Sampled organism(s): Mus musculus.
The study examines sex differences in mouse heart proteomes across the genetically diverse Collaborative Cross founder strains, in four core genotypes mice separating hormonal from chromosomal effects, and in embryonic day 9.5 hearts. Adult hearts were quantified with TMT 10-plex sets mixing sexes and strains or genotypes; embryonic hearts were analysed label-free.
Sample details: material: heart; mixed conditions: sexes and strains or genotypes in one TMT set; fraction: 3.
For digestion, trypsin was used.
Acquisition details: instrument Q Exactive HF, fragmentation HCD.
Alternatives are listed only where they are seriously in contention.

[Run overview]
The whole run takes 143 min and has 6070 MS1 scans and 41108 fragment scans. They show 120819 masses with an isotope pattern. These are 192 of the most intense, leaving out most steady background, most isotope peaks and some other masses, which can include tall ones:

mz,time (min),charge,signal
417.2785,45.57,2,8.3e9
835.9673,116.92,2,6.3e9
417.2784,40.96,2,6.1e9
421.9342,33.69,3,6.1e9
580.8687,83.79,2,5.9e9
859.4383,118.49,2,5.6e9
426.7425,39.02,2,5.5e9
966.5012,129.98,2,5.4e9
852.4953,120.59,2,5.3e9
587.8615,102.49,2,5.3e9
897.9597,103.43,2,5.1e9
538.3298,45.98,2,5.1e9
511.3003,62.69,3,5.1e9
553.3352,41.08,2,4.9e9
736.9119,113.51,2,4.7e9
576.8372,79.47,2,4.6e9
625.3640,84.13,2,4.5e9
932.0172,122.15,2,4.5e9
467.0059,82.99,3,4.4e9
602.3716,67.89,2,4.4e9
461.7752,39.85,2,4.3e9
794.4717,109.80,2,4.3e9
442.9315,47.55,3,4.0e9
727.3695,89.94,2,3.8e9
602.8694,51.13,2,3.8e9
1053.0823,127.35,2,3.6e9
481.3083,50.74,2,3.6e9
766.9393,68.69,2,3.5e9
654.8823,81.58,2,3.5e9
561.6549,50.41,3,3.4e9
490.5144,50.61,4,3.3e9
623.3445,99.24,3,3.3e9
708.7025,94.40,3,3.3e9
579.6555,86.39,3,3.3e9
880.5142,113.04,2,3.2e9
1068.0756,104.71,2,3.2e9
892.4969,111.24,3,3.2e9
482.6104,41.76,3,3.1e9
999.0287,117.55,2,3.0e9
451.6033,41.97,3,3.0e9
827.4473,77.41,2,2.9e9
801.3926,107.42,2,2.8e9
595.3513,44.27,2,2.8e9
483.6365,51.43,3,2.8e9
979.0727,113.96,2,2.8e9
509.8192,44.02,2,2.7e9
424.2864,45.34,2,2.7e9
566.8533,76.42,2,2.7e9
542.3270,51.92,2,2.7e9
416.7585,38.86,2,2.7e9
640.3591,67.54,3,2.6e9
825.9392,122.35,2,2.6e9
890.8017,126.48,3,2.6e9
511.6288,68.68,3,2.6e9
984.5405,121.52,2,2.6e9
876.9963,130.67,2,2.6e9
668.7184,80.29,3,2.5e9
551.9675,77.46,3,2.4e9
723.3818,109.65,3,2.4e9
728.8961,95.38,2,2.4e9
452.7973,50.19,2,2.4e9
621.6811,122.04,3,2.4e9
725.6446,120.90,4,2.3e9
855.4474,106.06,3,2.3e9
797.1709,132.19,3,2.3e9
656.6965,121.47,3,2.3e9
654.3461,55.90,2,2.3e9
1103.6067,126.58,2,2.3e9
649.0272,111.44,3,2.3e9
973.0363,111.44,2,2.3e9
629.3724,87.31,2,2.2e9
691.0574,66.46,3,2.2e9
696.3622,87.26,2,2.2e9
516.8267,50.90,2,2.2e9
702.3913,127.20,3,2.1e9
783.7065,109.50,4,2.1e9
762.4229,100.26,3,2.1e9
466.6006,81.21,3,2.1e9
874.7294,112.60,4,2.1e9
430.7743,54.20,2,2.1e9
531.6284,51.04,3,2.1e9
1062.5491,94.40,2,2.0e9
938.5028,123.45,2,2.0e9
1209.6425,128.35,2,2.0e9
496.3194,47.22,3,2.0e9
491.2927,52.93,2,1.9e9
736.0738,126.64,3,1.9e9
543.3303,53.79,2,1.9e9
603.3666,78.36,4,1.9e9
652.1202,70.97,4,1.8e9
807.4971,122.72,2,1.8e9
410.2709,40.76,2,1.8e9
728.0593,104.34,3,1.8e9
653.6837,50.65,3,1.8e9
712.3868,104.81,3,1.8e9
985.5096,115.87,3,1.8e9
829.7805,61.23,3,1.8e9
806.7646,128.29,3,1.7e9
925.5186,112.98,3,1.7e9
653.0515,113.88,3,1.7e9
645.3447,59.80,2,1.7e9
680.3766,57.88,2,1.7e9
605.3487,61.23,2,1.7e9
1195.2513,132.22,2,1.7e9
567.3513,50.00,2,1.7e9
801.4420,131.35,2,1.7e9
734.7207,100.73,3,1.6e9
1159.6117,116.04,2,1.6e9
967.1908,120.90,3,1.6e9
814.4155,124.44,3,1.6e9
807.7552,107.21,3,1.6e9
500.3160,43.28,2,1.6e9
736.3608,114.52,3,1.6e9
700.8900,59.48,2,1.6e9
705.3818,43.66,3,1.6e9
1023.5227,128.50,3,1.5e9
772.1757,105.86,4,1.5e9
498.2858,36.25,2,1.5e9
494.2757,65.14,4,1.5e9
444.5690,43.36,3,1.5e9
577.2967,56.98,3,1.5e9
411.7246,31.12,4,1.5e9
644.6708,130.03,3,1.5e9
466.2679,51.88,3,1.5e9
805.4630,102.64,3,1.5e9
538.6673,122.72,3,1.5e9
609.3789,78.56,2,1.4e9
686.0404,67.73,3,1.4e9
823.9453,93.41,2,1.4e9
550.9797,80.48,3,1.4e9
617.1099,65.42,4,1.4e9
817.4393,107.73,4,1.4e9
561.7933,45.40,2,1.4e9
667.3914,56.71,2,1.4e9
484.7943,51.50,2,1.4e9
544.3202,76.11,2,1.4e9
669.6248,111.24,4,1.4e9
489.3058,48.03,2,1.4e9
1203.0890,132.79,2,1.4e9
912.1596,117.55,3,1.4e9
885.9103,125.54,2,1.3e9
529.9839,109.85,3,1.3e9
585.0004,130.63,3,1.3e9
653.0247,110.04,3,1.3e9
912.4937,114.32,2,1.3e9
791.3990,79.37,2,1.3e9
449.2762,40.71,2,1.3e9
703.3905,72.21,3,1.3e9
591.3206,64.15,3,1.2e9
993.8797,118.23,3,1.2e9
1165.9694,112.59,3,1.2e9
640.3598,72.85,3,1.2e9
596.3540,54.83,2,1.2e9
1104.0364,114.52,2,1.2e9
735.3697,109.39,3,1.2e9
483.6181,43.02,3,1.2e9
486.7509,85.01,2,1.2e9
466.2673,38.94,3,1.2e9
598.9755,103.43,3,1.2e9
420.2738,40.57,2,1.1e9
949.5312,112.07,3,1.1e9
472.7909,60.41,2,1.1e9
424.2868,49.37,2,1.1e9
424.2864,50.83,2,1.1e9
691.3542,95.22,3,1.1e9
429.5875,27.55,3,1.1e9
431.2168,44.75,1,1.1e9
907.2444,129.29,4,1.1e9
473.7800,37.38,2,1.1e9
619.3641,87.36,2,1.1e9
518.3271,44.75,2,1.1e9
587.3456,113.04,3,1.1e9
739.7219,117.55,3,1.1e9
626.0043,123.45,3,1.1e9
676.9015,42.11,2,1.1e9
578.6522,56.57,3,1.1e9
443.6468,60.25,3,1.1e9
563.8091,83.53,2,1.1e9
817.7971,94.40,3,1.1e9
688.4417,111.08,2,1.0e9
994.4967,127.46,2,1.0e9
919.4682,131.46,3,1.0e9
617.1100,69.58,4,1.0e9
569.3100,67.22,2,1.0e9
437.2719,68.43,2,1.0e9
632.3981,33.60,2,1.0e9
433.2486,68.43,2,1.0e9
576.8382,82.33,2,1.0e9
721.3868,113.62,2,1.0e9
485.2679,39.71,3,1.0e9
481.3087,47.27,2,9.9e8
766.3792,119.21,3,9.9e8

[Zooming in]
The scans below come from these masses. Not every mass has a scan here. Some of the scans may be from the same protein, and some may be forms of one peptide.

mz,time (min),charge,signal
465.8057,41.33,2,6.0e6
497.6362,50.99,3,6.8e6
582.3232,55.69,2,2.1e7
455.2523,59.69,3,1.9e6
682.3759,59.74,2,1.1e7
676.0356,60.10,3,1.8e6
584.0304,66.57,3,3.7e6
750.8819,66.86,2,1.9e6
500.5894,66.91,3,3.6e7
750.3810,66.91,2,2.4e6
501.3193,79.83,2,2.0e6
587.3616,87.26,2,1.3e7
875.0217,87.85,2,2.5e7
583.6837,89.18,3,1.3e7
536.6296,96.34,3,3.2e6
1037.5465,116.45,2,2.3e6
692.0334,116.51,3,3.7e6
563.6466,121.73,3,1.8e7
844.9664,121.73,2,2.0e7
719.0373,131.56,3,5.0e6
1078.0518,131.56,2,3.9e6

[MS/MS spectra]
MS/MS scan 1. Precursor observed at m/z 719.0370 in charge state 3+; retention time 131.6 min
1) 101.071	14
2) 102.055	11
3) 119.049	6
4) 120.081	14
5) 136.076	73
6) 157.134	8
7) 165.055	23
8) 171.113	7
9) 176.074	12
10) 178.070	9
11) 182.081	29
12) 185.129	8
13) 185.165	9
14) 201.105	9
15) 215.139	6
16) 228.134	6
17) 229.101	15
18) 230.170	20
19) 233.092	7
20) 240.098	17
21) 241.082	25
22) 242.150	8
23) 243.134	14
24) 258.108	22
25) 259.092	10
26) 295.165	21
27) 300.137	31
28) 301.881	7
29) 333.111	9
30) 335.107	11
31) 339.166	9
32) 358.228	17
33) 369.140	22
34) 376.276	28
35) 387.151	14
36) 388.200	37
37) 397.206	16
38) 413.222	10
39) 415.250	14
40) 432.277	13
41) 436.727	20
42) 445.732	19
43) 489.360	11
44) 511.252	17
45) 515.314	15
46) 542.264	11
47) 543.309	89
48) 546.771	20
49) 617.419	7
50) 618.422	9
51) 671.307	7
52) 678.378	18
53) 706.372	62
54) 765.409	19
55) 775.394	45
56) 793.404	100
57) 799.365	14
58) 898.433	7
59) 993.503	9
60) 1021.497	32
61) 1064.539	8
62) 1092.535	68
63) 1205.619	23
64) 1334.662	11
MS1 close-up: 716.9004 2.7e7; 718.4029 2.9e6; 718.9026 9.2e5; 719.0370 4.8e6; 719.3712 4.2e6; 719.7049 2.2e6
Candidate peptides:
1. [+229.1629]-QGQYSPMAIEEQVAVIY: 0.99
From: ATP synthase F(1) complex subunit alpha, mitochondrial (Atp5f1a, Q03265)
Fragment matches:
182.08,y1 +Y
295.17,y2 +I
358.23,b1 +[+229.1629]-Q
415.25,b2 +G
543.31,b3 +Q
706.37,b4 +Y
793.40,b5 +S
1021.50,b7 +PM
1092.54,b8 +A
1205.62,b9 +I
1334.66,b10 +E
775.39,b5-H2O
515.31,a3
678.38,a4
765.41,a5
993.50,a7
1064.54,a8
157.13,int. AI-CO
171.11,int. VA
185.13,int. AI
201.11,int. PM-CO
215.14,int. IE-CO
228.13,int. QV
229.10,int. PM
240.10,int. EQ-H2O
241.08,int. EE-H2O
243.13,int. IE
258.11,int. EQ
259.09,int. EE
300.14,int. PMA
369.14,int. EEQ-H2O
387.15,int. EEQ
413.22,int. PMAI
542.26,int. PMAIE
671.31,int. PMAIEE
101.07,immonium Q
102.06,immonium E
136.08,immonium Y
230.17,cleaved tag

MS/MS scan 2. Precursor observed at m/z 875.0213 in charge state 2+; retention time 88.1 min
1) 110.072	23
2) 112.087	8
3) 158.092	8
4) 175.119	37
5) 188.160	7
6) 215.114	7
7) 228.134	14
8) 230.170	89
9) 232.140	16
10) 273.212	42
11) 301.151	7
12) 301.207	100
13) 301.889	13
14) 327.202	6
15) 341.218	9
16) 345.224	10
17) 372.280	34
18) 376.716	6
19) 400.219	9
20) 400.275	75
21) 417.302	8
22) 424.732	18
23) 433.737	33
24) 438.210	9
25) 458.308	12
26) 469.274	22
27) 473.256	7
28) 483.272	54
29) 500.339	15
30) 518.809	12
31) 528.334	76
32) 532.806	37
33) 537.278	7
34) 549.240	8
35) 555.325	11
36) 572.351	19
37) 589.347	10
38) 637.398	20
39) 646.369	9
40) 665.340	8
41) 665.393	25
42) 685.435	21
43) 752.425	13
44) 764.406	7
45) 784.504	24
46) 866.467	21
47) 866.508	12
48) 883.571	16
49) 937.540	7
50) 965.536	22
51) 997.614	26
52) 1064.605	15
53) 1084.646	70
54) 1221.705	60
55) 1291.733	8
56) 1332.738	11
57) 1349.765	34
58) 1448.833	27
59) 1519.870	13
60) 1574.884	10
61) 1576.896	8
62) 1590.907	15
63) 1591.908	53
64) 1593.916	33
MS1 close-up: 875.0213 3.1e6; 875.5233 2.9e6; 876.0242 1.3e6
Candidate peptides:
1. [+229.1629]-AVQHSNVVINLIGR: 0.99
From: NADH dehydrogenase [ubiquinone] 1 alpha subcomplex subunit 9, mitochondrial (Ndufa9, Q9DC69)
Fragment matches:
175.12,y1 +R
232.14,y2 +G
345.22,y3 +I
458.31,y4 +L
572.35,y5 +N
685.44,y6 +I
784.50,y7 +V
883.57,y8 +V
997.61,y9 +N
1084.65,y10 +S
1221.71,y11 +H
1349.77,y12 +Q
1448.83,y13 +V
301.21,b1 +[+229.1629]-A
400.28,b2 +V
528.33,b3 +Q
665.39,b4 +H
752.43,b5 +S
866.47,b6 +N
965.54,b7 +V
483.27,b7 2+
1064.61,b8 +V
532.81,b8 2+
589.35,b9 2+ +I
1291.73,b10 +N
646.37,b10 2+
158.09,y1-NH3
215.11,y2-NH3
555.33,y5-NH3
1332.74,y12-NH3
273.21,a1
372.28,a2
500.34,a3
637.40,a4
937.54,a7
866.51,p-NH3 2+
228.13,int. VQ
301.15,int. SNV
327.20,int. VIN
341.22,int. INL
400.22,int. SNVV
438.21,int. HSNV
110.07,immonium H
112.09,immonium R-NH3
230.17,cleaved tag

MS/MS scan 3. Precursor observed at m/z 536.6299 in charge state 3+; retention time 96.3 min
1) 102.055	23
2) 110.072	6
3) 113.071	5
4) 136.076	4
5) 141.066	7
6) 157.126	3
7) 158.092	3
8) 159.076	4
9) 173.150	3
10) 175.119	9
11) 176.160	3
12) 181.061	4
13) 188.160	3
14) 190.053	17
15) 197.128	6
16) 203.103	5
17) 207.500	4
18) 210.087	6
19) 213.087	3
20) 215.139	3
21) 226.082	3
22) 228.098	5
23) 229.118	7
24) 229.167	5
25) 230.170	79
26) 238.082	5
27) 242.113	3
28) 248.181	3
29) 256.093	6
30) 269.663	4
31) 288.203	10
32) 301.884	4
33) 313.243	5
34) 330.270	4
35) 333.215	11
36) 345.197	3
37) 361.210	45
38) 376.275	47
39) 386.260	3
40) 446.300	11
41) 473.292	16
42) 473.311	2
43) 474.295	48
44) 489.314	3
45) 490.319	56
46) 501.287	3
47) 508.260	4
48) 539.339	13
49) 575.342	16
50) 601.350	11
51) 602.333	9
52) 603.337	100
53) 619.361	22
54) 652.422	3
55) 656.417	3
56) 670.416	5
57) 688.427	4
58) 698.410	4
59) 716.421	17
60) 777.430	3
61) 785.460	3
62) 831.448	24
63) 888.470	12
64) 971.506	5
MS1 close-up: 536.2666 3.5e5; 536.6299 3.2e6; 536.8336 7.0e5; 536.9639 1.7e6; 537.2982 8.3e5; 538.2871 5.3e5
Candidate peptides:
1. [+229.1629]-MIELDGTENK[+229.1629]: 0.80
2. [+229.1629]-MLELDGTENK[+229.1629]: 0.15
Mass alone cannot separate the I and L versions.
From: Beta-enolase (Eno3, P21550) (or a close relative)
Fragment matches (top candidate):
376.28,y1 +K[+229.1629]
490.32,y2 +N
619.36,y3 +E
777.43,y5 +GT
361.21,b1 +[+229.1629]-M
474.30,b2 +I
603.34,b3 +E
716.42,b4 +L
831.45,b5 +D
888.47,b6 +G
473.29,y2-NH3
601.35,y3-H2O
602.33,y3-NH3
698.41,b4-H2O
971.51,b7-H2O
333.22,a1
446.30,a2
575.34,a3
688.43,a4
141.07,int. GT-H2O
159.08,int. GT
229.12,int. LD
102.06,immonium E
230.17,cleaved tag

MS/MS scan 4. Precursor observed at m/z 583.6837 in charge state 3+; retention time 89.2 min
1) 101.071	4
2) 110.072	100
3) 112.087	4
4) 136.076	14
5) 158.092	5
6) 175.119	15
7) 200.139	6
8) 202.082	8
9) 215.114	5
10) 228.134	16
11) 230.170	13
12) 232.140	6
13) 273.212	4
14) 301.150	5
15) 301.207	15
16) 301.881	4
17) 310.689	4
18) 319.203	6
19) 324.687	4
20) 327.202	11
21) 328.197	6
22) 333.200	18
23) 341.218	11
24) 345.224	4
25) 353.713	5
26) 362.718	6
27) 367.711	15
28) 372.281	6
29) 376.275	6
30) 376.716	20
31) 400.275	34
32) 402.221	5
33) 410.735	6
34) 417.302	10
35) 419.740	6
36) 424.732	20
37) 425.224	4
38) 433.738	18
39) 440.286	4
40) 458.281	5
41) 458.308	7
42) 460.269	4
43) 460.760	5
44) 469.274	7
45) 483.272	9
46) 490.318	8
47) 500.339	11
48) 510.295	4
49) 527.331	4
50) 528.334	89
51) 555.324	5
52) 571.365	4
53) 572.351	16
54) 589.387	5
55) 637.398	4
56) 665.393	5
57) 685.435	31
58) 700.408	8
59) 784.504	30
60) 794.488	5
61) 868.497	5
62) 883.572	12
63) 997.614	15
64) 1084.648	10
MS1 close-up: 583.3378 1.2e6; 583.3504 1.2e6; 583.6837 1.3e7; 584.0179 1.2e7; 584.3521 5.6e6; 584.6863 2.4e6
The same neutral mass as scan 2, in a different charge state. Shared peaks include that scan's y3, y4, y5, y6, y7, y8, y9 and y10.
Candidate peptides:
1. [+229.1629]-AVQHSNVVINLIGR: 0.99
From: NADH dehydrogenase [ubiquinone] 1 alpha subcomplex subunit 9, mitochondrial (Ndufa9, Q9DC69)
Fragment matches:
175.12,y1 +R
232.14,y2 +G
345.22,y3 +I
458.31,y4 +L
572.35,y5 +N
685.44,y6 +I
784.50,y7 +V
883.57,y8 +V
997.61,y9 +N
1084.65,y10 +S
301.21,b1 +[+229.1629]-A
400.28,b2 +V
528.33,b3 +Q
665.39,b4 +H
333.20,b4 2+
376.72,b5 2+ +S
433.74,b6 2+ +N
483.27,b7 2+ +V
158.09,y1-NH3
215.11,y2-NH3
328.20,y3-NH3
555.32,y5-NH3
324.69,b4-NH3 2+
367.71,b5-H2O 2+
424.73,b6-H2O 2+
425.22,b6-NH3 2+
273.21,a1
372.28,a2
500.34,a3
637.40,a4
200.14,int. VQ-CO
202.08,int. SN
228.13,int. VQ
301.15,int. SNV
327.20,int. VIN
341.22,int. INL
440.29,int. VINL
101.07,immonium Q
110.07,immonium H
112.09,immonium R-NH3
230.17,cleaved tag

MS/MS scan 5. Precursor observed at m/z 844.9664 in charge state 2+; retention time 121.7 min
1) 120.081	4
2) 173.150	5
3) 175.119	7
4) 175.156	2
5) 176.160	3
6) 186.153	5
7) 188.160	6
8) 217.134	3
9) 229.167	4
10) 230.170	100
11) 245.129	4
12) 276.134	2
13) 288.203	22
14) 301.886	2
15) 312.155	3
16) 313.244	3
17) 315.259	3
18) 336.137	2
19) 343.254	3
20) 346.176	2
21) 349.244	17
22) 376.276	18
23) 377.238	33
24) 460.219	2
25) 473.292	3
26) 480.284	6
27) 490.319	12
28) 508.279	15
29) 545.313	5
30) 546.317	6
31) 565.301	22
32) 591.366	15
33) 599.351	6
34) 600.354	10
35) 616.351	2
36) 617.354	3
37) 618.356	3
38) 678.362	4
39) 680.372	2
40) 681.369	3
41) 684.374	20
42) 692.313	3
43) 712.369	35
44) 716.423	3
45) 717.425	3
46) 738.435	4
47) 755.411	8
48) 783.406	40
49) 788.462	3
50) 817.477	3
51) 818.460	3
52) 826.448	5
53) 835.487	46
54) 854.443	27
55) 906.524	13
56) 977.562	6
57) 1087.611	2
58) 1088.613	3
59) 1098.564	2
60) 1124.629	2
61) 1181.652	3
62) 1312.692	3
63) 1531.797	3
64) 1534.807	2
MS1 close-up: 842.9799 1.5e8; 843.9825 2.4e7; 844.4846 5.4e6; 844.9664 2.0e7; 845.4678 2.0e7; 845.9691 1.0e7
Candidate peptides:
1. [+229.1629]-FMGFAAPFTNK[+229.1629]: 0.99
From: Coenzyme Q-binding protein COQ10 homolog B, mitochondrial (Coq10a, E9Q3H6)
Fragment matches:
376.28,y1 +K[+229.1629]
490.32,y2 +N
591.37,y3 +T
738.44,y4 +F
835.49,y5 +P
906.52,y6 +A
977.56,y7 +A
1124.63,y8 +F
1181.65,y9 +G
1312.69,y10 +M
377.24,b1 +[+229.1629]-F
508.28,b2 +M
565.30,b3 +G
712.37,b4 +F
783.41,b5 +A
854.44,b6 +A
1098.56,b8 +PF
473.29,y2-NH3
817.48,y5-H2O
818.46,y5-NH3
349.24,a1
480.28,a2
684.37,a4
755.41,a5
826.45,a6
217.13,int. PF-CO
245.13,int. PF
276.13,int. GFA
336.14,int. MGF
346.18,int. PFT
460.22,int. PFTN
120.08,immonium F
230.17,cleaved tag

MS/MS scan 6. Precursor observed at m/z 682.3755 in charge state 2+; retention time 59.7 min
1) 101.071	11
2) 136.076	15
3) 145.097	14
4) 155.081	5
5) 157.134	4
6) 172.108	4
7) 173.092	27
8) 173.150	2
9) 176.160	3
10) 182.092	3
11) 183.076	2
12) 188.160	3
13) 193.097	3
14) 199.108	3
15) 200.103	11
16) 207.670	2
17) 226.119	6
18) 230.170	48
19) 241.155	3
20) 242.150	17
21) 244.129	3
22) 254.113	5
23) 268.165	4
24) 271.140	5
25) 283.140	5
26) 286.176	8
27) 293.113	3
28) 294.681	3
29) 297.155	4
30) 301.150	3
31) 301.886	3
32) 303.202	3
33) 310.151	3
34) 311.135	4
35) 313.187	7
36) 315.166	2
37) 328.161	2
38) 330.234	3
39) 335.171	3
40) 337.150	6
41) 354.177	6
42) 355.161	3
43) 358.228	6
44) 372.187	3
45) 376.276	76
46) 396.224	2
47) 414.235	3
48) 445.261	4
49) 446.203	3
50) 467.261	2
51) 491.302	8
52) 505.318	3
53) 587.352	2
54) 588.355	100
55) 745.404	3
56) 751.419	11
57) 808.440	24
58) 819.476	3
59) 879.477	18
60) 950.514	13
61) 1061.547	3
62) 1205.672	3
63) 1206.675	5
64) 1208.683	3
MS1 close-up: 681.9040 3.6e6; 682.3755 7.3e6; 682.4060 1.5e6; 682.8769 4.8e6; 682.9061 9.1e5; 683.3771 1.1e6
Candidate peptides:
1. TAIQAAGYPDK[+229.1629]: 0.99
From: Beta-enolase (Eno3, P21550)
Fragment matches:
376.28,y1 +K[+229.1629]
491.30,y2 +D
588.36,y3 +P
751.42,y4 +Y
808.44,y5 +G
879.48,y6 +A
950.51,y7 +A
173.09,b2 +TA
286.18,b3 +I
414.24,b4 +Q
1061.55,y8-NH3
155.08,b2-H2O
268.17,b3-H2O
396.22,b4-H2O
467.26,b5-H2O
145.10,a2
172.11,int. QA-CO
200.10,int. QA
242.15,int. IQ
271.14,int. QAA
313.19,int. AIQ
328.16,int. QAAG
101.07,immonium Q
136.08,immonium Y
230.17,cleaved tag

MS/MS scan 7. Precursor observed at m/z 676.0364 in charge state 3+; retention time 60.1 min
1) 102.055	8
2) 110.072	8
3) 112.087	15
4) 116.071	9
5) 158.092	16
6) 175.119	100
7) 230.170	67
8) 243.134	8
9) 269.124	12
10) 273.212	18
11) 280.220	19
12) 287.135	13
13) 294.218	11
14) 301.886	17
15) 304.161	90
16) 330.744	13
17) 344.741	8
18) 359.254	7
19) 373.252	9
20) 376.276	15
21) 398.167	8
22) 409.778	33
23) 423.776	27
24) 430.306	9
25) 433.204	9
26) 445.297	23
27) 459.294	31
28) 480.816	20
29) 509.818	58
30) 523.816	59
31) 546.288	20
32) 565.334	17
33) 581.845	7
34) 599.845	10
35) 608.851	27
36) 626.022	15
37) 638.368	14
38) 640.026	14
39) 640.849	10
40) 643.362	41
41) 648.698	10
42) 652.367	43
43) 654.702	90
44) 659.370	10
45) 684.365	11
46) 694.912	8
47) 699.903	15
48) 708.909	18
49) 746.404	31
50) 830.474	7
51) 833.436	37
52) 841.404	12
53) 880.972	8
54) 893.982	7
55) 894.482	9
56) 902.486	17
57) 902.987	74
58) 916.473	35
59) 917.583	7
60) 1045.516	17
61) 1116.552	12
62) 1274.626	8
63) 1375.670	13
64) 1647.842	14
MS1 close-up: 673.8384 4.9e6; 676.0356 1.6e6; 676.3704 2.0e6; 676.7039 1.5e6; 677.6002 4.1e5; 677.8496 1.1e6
Candidate peptides:
1. [+229.1629]-K[+229.1629]TGTAEM[+15.9949]SSILEER: 0.99
From: ATP synthase F(1) complex subunit alpha, mitochondrial (Atp5f1a, Q03265)
Fragment matches:
175.12,y1 +R
304.16,y2 +E
433.20,y3 +E
546.29,y4 +L
659.37,y5 +I
746.40,y6 +S
833.44,y7 +S
294.22,b1 2+ +[+229.1629]-K[+229.1629]
344.74,b2 2+ +T
373.25,b3 2+ +G
423.78,b4 2+ +T
917.58,b5 +A
459.29,b5 2+
523.82,b6 2+ +E
640.85,b8 2+ +M[+15.9949]S
684.37,b9 2+ +S
158.09,y1-NH3
287.14,y2-NH3
916.47,y8-CH4SO
1045.52,y9-CH4SO
1116.55,y10-CH4SO
1274.63,y12-CH4SO
1375.67,y13-CH4SO
654.70,p-CH4SO 3+
102.06,immonium E
112.09,immonium R-NH3
230.17,cleaved tag

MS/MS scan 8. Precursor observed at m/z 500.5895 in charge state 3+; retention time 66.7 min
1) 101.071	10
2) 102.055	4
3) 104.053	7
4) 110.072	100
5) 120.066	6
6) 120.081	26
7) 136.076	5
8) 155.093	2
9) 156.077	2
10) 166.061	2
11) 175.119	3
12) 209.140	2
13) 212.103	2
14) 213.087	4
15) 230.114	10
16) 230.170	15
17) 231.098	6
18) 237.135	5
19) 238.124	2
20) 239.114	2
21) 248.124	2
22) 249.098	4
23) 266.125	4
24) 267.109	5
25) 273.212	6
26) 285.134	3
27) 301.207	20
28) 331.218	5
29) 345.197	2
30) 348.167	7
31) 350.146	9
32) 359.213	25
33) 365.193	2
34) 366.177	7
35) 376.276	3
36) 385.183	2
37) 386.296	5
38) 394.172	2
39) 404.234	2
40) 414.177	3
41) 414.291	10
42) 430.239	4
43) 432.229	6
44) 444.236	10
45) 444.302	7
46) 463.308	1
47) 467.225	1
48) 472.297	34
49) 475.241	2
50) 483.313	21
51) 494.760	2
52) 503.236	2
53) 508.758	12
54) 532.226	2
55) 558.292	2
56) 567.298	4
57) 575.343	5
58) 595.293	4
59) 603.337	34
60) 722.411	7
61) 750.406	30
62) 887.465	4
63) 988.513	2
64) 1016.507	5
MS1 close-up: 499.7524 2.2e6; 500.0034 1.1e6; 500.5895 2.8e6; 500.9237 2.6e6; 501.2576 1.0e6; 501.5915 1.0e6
Candidate peptides:
1. [+229.1629]-ELMFHEVHQT: 0.99
From: Coenzyme Q-binding protein COQ10 homolog B, mitochondrial (Coq10a, E9Q3H6)
Fragment matches:
120.07,y1 +T
248.12,y2 +Q
385.18,y3 +H
359.21,b1 +[+229.1629]-E
472.30,b2 +L
603.34,b3 +M
750.41,b4 +F
887.47,b5 +H
444.24,b5 2+
1016.51,b6 +E
508.76,b6 2+
558.29,b7 2+ +V
102.06,y1-H2O
230.11,y2-H2O
231.10,y2-NH3
467.23,y4-NH3
331.22,a1
444.30,a2
575.34,a3
722.41,a4
988.51,a6
209.14,int. VH-CO
237.14,int. VH
239.11,int. HE-CO
249.10,int. HE-H2O
266.13,int. HQ
267.11,int. HE
285.13,int. FH
348.17,int. HEV-H2O
365.19,int. VHQ
366.18,int. HEV
414.18,int. FHE
503.24,int. HEVH
101.07,immonium Q
104.05,immonium M
110.07,immonium H
120.08,immonium F
230.17,cleaved tag

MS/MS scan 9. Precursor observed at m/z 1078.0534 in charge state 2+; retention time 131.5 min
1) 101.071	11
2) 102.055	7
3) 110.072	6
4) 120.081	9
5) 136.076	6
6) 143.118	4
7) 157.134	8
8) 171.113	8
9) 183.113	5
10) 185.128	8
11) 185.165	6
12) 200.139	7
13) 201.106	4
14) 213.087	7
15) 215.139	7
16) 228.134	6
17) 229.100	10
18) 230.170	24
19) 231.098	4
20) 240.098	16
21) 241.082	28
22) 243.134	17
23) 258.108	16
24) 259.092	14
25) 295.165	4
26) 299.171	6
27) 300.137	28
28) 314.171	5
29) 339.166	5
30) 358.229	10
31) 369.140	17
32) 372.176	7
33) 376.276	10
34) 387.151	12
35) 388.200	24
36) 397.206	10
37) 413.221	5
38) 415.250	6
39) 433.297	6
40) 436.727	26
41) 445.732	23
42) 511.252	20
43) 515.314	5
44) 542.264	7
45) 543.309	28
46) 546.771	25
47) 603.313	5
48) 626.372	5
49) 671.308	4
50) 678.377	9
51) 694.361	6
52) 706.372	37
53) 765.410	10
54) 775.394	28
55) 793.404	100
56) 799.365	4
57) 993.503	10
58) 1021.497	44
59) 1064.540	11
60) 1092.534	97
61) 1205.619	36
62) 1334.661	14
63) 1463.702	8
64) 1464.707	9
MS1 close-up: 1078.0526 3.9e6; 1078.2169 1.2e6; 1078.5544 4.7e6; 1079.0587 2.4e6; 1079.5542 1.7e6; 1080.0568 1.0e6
The same neutral mass as scan 1, at another charge and at about the same time. Recurring here: that scan's b3, b4, b5, b7, b8, b9, b10 and y2.
Candidate peptides:
1. [+229.1629]-QGQYSPMAIEEQVAVIY: 0.99
From: ATP synthase F(1) complex subunit alpha, mitochondrial (Atp5f1a, Q03265)
Fragment matches:
295.17,y2 +IY
358.23,b1 +[+229.1629]-Q
415.25,b2 +G
543.31,b3 +Q
706.37,b4 +Y
793.40,b5 +S
1021.50,b7 +PM
1092.53,b8 +A
1205.62,b9 +I
1334.66,b10 +E
1463.70,b11 +E
775.39,b5-H2O
515.31,a3
678.38,a4
765.41,a5
993.50,a7
1064.54,a8
143.12,int. VA-CO
157.13,int. AI-CO
171.11,int. VA
185.13,int. AI
200.14,int. QV-CO
201.11,int. PM-CO
215.14,int. IE-CO
228.13,int. QV
229.10,int. PM
231.10,int. EE-CO
240.10,int. EQ-H2O
241.08,int. EE-H2O
243.13,int. IE
258.11,int. EQ
259.09,int. EE
299.17,int. QVA
300.14,int. PMA
314.17,int. AIE
369.14,int. EEQ-H2O
372.18,int. IEE
387.15,int. EEQ
413.22,int. PMAI
542.26,int. PMAIE
671.31,int. PMAIEE
101.07,immonium Q
102.06,immonium E
136.08,immonium Y
230.17,cleaved tag
1464.71,b11 13C

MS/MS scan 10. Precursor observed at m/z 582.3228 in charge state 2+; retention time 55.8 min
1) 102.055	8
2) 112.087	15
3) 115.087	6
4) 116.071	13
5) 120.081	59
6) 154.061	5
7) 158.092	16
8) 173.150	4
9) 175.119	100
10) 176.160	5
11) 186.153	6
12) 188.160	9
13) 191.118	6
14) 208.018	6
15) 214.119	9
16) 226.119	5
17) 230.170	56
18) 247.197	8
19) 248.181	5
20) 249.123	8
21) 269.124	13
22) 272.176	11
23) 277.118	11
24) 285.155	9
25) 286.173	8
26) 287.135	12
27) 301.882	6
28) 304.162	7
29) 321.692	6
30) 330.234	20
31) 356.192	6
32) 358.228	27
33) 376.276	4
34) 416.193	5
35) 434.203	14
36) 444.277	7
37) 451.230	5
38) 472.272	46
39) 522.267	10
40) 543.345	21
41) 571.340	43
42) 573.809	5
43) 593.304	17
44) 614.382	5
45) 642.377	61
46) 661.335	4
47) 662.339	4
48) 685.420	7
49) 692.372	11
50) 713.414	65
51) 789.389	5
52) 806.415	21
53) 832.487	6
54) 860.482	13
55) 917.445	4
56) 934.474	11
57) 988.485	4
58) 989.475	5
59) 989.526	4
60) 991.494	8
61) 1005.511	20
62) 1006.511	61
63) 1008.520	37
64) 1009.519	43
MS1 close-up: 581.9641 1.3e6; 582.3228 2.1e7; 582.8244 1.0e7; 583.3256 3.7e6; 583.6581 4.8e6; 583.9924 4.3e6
Candidate peptides:
1. [+229.1629]-QNVAAFER: 0.99
From: Coenzyme Q-binding protein COQ10 homolog B, mitochondrial (Coq10a, E9Q3H6)
Fragment matches:
175.12,y1 +R
304.16,y2 +E
451.23,y3 +F
522.27,y4 +A
593.30,y5 +A
692.37,y6 +V
806.42,y7 +N
358.23,b1 +[+229.1629]-Q
472.27,b2 +N
571.34,b3 +V
642.38,b4 +A
713.41,b5 +A
860.48,b6 +F
989.53,b7 +E
158.09,y1-NH3
287.14,y2-NH3
434.20,y3-NH3
789.39,y7-NH3
330.23,a1
444.28,a2
543.35,a3
614.38,a4
685.42,a5
832.49,a6
573.81,p-NH3 2+
214.12,int. NV
249.12,int. FE-CO
277.12,int. FE
285.16,int. NVA
356.19,int. NVAA
102.06,immonium E
112.09,immonium R-NH3
120.08,immonium F
230.17,cleaved tag

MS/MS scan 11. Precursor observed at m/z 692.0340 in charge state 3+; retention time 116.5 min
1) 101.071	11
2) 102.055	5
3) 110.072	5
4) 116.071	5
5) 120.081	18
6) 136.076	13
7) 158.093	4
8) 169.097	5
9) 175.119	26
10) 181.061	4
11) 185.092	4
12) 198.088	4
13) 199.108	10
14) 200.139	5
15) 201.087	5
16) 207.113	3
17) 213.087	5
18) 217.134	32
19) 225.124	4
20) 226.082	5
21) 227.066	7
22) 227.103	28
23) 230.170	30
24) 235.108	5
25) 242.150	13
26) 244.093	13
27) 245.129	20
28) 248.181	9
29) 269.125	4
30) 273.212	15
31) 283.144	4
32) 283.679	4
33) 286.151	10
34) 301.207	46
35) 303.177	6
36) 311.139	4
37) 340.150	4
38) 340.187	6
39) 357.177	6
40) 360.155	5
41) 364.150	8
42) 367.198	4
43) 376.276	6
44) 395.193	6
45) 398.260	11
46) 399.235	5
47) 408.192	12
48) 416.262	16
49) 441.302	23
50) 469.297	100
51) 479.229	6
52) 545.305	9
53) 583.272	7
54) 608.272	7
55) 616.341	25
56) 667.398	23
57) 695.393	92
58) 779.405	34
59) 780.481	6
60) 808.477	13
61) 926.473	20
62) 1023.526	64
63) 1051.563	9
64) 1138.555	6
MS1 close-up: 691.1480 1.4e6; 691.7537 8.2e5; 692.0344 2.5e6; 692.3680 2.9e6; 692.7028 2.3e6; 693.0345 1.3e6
Candidate peptides:
1. [+229.1629]-APAPELQDPFYAELQR: 0.99
From: Synaptopodin 2-like (Synpo2l, D3YU08)
Fragment matches:
175.12,y1 +R
303.18,y2 +Q
416.26,y3 +L
545.31,y4 +E
616.34,y5 +A
779.41,y6 +Y
926.47,y7 +F
1023.53,y8 +P
1138.56,y9 +D
301.21,b1 +[+229.1629]-A
398.26,b2 +P
469.30,b3 +A
695.39,b5 +PE
808.48,b6 +L
1051.56,b8 +QD
158.09,y1-NH3
286.15,y2-NH3
399.24,y3-NH3
273.21,a1
441.30,a3
667.40,a5
780.48,a6
169.10,int. PA
185.09,int. DP-CO
199.11,int. PE-CO
201.09,int. AE
207.11,int. YA-CO
213.09,int. DP
217.13,int. PF-CO
227.10,int. PE
235.11,int. YA
242.15,int. LQ
244.09,int. QD
245.13,int. PF
283.14,int. FY-CO
311.14,int. FY
340.19,int. PEL
357.18,int. LQD
360.16,int. DPF
364.15,int. YAE
395.19,int. PAPE
408.19,int. PFY
479.23,int. PFYA
583.27,int. PELQD
608.27,int. PFYAE
101.07,immonium Q
102.06,immonium E
120.08,immonium F
136.08,immonium Y
230.17,cleaved tag

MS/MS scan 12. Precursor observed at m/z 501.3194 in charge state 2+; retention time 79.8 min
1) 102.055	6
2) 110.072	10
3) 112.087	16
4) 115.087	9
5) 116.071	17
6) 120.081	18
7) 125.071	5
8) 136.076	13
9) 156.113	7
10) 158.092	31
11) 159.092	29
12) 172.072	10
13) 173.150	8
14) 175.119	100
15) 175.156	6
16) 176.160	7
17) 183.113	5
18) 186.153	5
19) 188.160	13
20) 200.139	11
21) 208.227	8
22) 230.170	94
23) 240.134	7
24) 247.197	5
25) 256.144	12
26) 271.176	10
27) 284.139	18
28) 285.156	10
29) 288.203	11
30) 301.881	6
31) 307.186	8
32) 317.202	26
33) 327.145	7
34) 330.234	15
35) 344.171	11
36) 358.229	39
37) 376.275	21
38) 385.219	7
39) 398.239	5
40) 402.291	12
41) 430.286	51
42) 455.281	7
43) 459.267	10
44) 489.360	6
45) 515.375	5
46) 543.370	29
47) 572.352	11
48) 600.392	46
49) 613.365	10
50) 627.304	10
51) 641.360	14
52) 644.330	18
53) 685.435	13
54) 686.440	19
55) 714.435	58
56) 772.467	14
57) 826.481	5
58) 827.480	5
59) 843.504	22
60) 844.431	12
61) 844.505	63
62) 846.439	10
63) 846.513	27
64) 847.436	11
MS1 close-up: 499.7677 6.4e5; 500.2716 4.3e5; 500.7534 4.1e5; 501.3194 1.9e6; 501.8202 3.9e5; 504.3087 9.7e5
Candidate peptides:
1. [+229.1629]-SLLGNIR: 0.99
From: ATP synthase F(1) complex subunit alpha, mitochondrial (Atp5f1a, Q03265)
Fragment matches:
175.12,y1 +R
288.20,y2 +I
459.27,y4 +GN
572.35,y5 +L
685.44,y6 +L
317.20,b1 +[+229.1629]-S
430.29,b2 +L
543.37,b3 +L
600.39,b4 +G
714.44,b5 +N
158.09,y1-NH3
271.18,y2-NH3
385.22,y3-NH3
402.29,a2
515.38,a3
686.44,a5
285.16,int. LGN
398.24,int. LLGN
112.09,immonium R-NH3
230.17,cleaved tag

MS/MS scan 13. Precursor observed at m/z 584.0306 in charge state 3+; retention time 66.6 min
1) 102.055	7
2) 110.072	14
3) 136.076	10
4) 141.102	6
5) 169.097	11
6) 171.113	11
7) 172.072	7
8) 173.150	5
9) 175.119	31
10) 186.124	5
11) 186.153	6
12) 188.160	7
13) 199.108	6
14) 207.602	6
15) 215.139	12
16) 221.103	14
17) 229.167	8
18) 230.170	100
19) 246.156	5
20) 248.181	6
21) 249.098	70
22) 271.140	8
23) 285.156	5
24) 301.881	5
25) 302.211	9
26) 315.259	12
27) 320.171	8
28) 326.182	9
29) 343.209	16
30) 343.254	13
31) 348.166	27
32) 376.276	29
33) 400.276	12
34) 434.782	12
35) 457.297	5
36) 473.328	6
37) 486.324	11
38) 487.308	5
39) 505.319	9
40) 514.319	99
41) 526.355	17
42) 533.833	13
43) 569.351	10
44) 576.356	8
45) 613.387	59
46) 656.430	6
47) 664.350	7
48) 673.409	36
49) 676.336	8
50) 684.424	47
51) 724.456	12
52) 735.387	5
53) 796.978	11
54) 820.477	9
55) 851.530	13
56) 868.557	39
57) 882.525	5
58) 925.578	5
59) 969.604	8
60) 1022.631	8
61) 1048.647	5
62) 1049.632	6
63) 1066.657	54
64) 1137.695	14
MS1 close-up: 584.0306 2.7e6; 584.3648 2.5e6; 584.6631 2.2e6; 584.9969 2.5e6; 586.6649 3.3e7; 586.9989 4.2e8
Candidate peptides:
1. [+229.1629]-LGNVAPTPAK[+229.1629]PAR: 0.99
From: Treacle protein (Tcof1, O08784)
Fragment matches:
175.12,y1 +R
246.16,y2 +A
343.21,y3 +P
868.56,y6 +PAK[+229.1629]
434.78,y6 2+
969.60,y7 +T
1066.66,y8 +P
533.83,y8 2+
1137.70,y9 +A
569.35,y9 2+
343.25,b1 +[+229.1629]-L
400.28,b2 +G
514.32,b3 +N
613.39,b4 +V
684.42,b5 +A
882.53,b7 +PT
326.18,y3-NH3
851.53,y6-NH3
1048.65,y8-H2O
1049.63,y8-NH3
315.26,a1
486.32,a3
656.43,a5
141.10,int. AP-CO
169.10,int. AP
171.11,int. VA
172.07,int. GN
199.11,int. PT
271.14,int. GNV
285.16,int. NVA
526.36,int. PAK[+229.1629]
724.46,int. PTPAK[+229.1629]
230.17,cleaved tag

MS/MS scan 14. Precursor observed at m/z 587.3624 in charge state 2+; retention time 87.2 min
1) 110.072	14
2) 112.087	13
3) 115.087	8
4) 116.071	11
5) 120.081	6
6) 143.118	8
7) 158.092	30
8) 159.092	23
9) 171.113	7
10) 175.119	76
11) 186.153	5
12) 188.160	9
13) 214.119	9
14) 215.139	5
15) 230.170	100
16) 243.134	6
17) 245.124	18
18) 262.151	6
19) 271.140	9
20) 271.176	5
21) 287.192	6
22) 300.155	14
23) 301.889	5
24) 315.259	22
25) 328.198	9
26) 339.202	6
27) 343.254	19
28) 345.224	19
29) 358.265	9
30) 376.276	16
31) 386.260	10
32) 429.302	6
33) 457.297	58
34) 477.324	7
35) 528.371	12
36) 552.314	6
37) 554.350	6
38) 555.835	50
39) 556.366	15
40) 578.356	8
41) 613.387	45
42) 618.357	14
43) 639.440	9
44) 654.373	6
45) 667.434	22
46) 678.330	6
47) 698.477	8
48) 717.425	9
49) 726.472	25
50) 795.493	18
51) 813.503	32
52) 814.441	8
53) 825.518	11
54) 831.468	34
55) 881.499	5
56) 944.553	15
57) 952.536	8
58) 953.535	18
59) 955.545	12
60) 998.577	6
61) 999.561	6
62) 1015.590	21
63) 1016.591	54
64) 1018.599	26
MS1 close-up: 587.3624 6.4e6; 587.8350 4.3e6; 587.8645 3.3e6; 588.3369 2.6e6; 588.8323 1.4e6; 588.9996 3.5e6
Candidate peptides:
1. [+229.1629]-INVGLSVSR: 0.99
From: ATP synthase F(1) complex subunit alpha, mitochondrial (Atp5f1a, Q03265)
Fragment matches:
175.12,y1 +R
262.15,y2 +S
618.36,y6
717.43,y7 +V
831.47,y8 +N
343.25,b1 +[+229.1629]-I
457.30,b2 +N
556.37,b3 +V
613.39,b4 +G
726.47,b5 +L
813.50,b6 +S
158.09,y1-NH3
245.12,y2-NH3
814.44,y8-NH3
795.49,b6-H2O
315.26,a1
429.30,a2
528.37,a3
698.48,a5
578.36,p-H2O 2+
143.12,int. GL-CO
171.11,int. GL
214.12,int. NV
271.14,int. NVG
112.09,immonium R-NH3
230.17,cleaved tag

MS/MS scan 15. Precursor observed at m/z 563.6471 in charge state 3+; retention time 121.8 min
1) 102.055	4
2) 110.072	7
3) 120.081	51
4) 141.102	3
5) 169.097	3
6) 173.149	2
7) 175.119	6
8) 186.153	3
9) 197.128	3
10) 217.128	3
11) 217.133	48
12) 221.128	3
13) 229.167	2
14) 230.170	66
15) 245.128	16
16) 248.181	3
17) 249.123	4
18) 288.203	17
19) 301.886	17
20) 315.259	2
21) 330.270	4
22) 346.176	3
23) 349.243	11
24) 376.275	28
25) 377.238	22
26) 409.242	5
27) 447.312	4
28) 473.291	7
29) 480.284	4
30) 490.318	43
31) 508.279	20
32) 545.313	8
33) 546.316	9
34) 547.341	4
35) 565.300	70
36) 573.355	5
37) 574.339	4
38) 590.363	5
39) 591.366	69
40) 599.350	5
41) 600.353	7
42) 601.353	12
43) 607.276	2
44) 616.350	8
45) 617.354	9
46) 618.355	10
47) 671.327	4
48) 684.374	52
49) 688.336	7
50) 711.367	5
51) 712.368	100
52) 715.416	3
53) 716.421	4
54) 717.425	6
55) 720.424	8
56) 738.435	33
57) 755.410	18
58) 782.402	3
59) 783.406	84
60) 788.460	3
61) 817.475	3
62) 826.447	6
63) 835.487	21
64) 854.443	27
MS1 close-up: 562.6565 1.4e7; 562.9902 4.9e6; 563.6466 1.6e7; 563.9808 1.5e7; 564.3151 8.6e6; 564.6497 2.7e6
The same neutral mass as scan 5, at another charge and at about the same time. Recurring here: scan 5's b4, b5, b6, y1, y2, y3, y4 and y5.
Candidate peptides:
1. [+229.1629]-FMGFAAPFTNK[+229.1629]: 0.99
From: Coenzyme Q-binding protein COQ10 homolog B, mitochondrial (Coq10a, E9Q3H6)
Fragment matches:
376.28,y1 +K[+229.1629]
490.32,y2 +N
591.37,y3 +T
738.44,y4 +F
835.49,y5 +P
377.24,b1 +[+229.1629]-F
508.28,b2 +M
565.30,b3 +G
712.37,b4 +F
783.41,b5 +A
854.44,b6 +A
473.29,y2-NH3
573.36,y3-H2O
574.34,y3-NH3
720.42,y4-H2O
817.48,y5-H2O
409.24,y5-H2O 2+
349.24,a1
480.28,a2
684.37,a4
755.41,a5
826.45,a6
141.10,int. AP-CO
169.10,int. AP
217.13,int. PF-CO
221.13,int. FT-CO
245.13,int. PF
249.12,int. FT
346.18,int. PFT
120.08,immonium F
230.17,cleaved tag

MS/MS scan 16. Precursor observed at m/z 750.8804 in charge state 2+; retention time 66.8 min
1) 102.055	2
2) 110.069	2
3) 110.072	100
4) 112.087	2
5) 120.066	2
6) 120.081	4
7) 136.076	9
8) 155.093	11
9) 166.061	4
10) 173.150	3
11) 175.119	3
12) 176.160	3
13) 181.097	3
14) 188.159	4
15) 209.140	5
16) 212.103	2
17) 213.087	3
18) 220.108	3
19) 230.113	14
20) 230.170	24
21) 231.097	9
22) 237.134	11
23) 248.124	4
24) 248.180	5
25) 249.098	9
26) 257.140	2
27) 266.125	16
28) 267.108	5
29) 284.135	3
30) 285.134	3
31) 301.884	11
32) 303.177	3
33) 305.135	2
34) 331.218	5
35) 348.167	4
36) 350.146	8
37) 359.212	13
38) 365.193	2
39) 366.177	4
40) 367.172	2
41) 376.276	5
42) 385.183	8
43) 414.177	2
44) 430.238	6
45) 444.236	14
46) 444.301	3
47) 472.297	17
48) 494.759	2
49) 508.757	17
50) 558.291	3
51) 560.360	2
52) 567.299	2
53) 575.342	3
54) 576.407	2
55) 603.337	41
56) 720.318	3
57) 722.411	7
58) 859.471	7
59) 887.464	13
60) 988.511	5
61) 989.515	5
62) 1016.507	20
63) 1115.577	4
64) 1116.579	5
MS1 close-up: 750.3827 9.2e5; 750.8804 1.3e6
Candidate peptides:
1. [+229.1629]-ELMFHEVHQT selected as M+1: 0.99
From: Coenzyme Q-binding protein COQ10 homolog B, mitochondrial (Coq10a, E9Q3H6)
Fragment matches:
120.07,y1 +T
248.12,y2 +Q
385.18,y3 +H
359.21,b1 +[+229.1629]-E
472.30,b2 +L
603.34,b3 +M
887.46,b5 +FH
444.24,b5 2+
1016.51,b6 +E
508.76,b6 2+
1115.58,b7 +V
558.29,b7 2+
102.06,y1-H2O
230.11,y2-H2O
231.10,y2-NH3
367.17,y3-H2O
331.22,a1
444.30,a2
575.34,a3
859.47,a5
988.51,a6
209.14,int. VH-CO
237.13,int. VH
249.10,int. HE-H2O
257.14,int. FH-CO
266.13,int. HQ
267.11,int. HE
285.13,int. FH
348.17,int. HEV-H2O
365.19,int. VHQ
366.18,int. HEV
414.18,int. FHE
110.07,immonium H
120.08,immonium F
230.17,cleaved tag
989.52,a6 13C
1116.58,b7 13C

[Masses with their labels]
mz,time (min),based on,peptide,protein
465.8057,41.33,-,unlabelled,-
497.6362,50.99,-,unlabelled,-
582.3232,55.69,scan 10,[+229.1629]-QNVAAFER,Coq10a
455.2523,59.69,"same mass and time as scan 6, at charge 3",TAIQAAGYPDK[+229.1629],Eno3
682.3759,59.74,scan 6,TAIQAAGYPDK[+229.1629],Eno3
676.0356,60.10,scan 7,[+229.1629]-K[+229.1629]TGTAEM[+15.9949]SSILEER,Atp5f1a
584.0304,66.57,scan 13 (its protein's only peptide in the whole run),[+229.1629]-LGNVAPTPAK[+229.1629]PAR,Tcof1 (rests on one peptide)
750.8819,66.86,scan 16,[+229.1629]-ELMFHEVHQT selected as M+1,Coq10a
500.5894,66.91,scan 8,[+229.1629]-ELMFHEVHQT,Coq10a
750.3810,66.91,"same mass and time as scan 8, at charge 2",[+229.1629]-ELMFHEVHQT,Coq10a
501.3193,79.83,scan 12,[+229.1629]-SLLGNIR,Atp5f1a
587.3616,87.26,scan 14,[+229.1629]-INVGLSVSR,Atp5f1a
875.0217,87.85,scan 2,[+229.1629]-AVQHSNVVINLIGR,Ndufa9
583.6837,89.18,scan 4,[+229.1629]-AVQHSNVVINLIGR,Ndufa9
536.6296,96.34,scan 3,[+229.1629]-MIELDGTENK[+229.1629] (I or L uncertain),Eno3 (or a close relative)
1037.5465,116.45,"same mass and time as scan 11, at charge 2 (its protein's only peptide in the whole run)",[+229.1629]-APAPELQDPFYAELQR,Synpo2l (rests on one peptide)
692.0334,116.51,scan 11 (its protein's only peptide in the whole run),[+229.1629]-APAPELQDPFYAELQR,Synpo2l (rests on one peptide)
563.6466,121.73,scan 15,[+229.1629]-FMGFAAPFTNK[+229.1629],Coq10a
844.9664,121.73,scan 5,[+229.1629]-FMGFAAPFTNK[+229.1629],Coq10a
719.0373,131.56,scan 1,[+229.1629]-QGQYSPMAIEEQVAVIY,Atp5f1a
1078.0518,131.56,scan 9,[+229.1629]-QGQYSPMAIEEQVAVIY,Atp5f1a

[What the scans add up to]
- Scans 1, 7, 9, 12 and 14: 4 peptides of ATP synthase F(1) complex subunit alpha, mitochondrial (Atp5f1a, Q03265). These scans cover residues 45-58, 408-416, 473-489 and 521-527 of its 553 residues.
- Scans 3 and 6: 2 peptides of Beta-enolase (Eno3, P21550). These scans cover residues 94-103 and 229-239 of its 434 residues. 1 of the peptides could also come from a close relative.
- Scans 5, 8, 10, 15 and 16: 3 peptides of Coenzyme Q-binding protein COQ10 homolog B, mitochondrial (Coq10a, E9Q3H6). These scans cover residues 75-85, 228-235 and 250-259 of its 259 residues.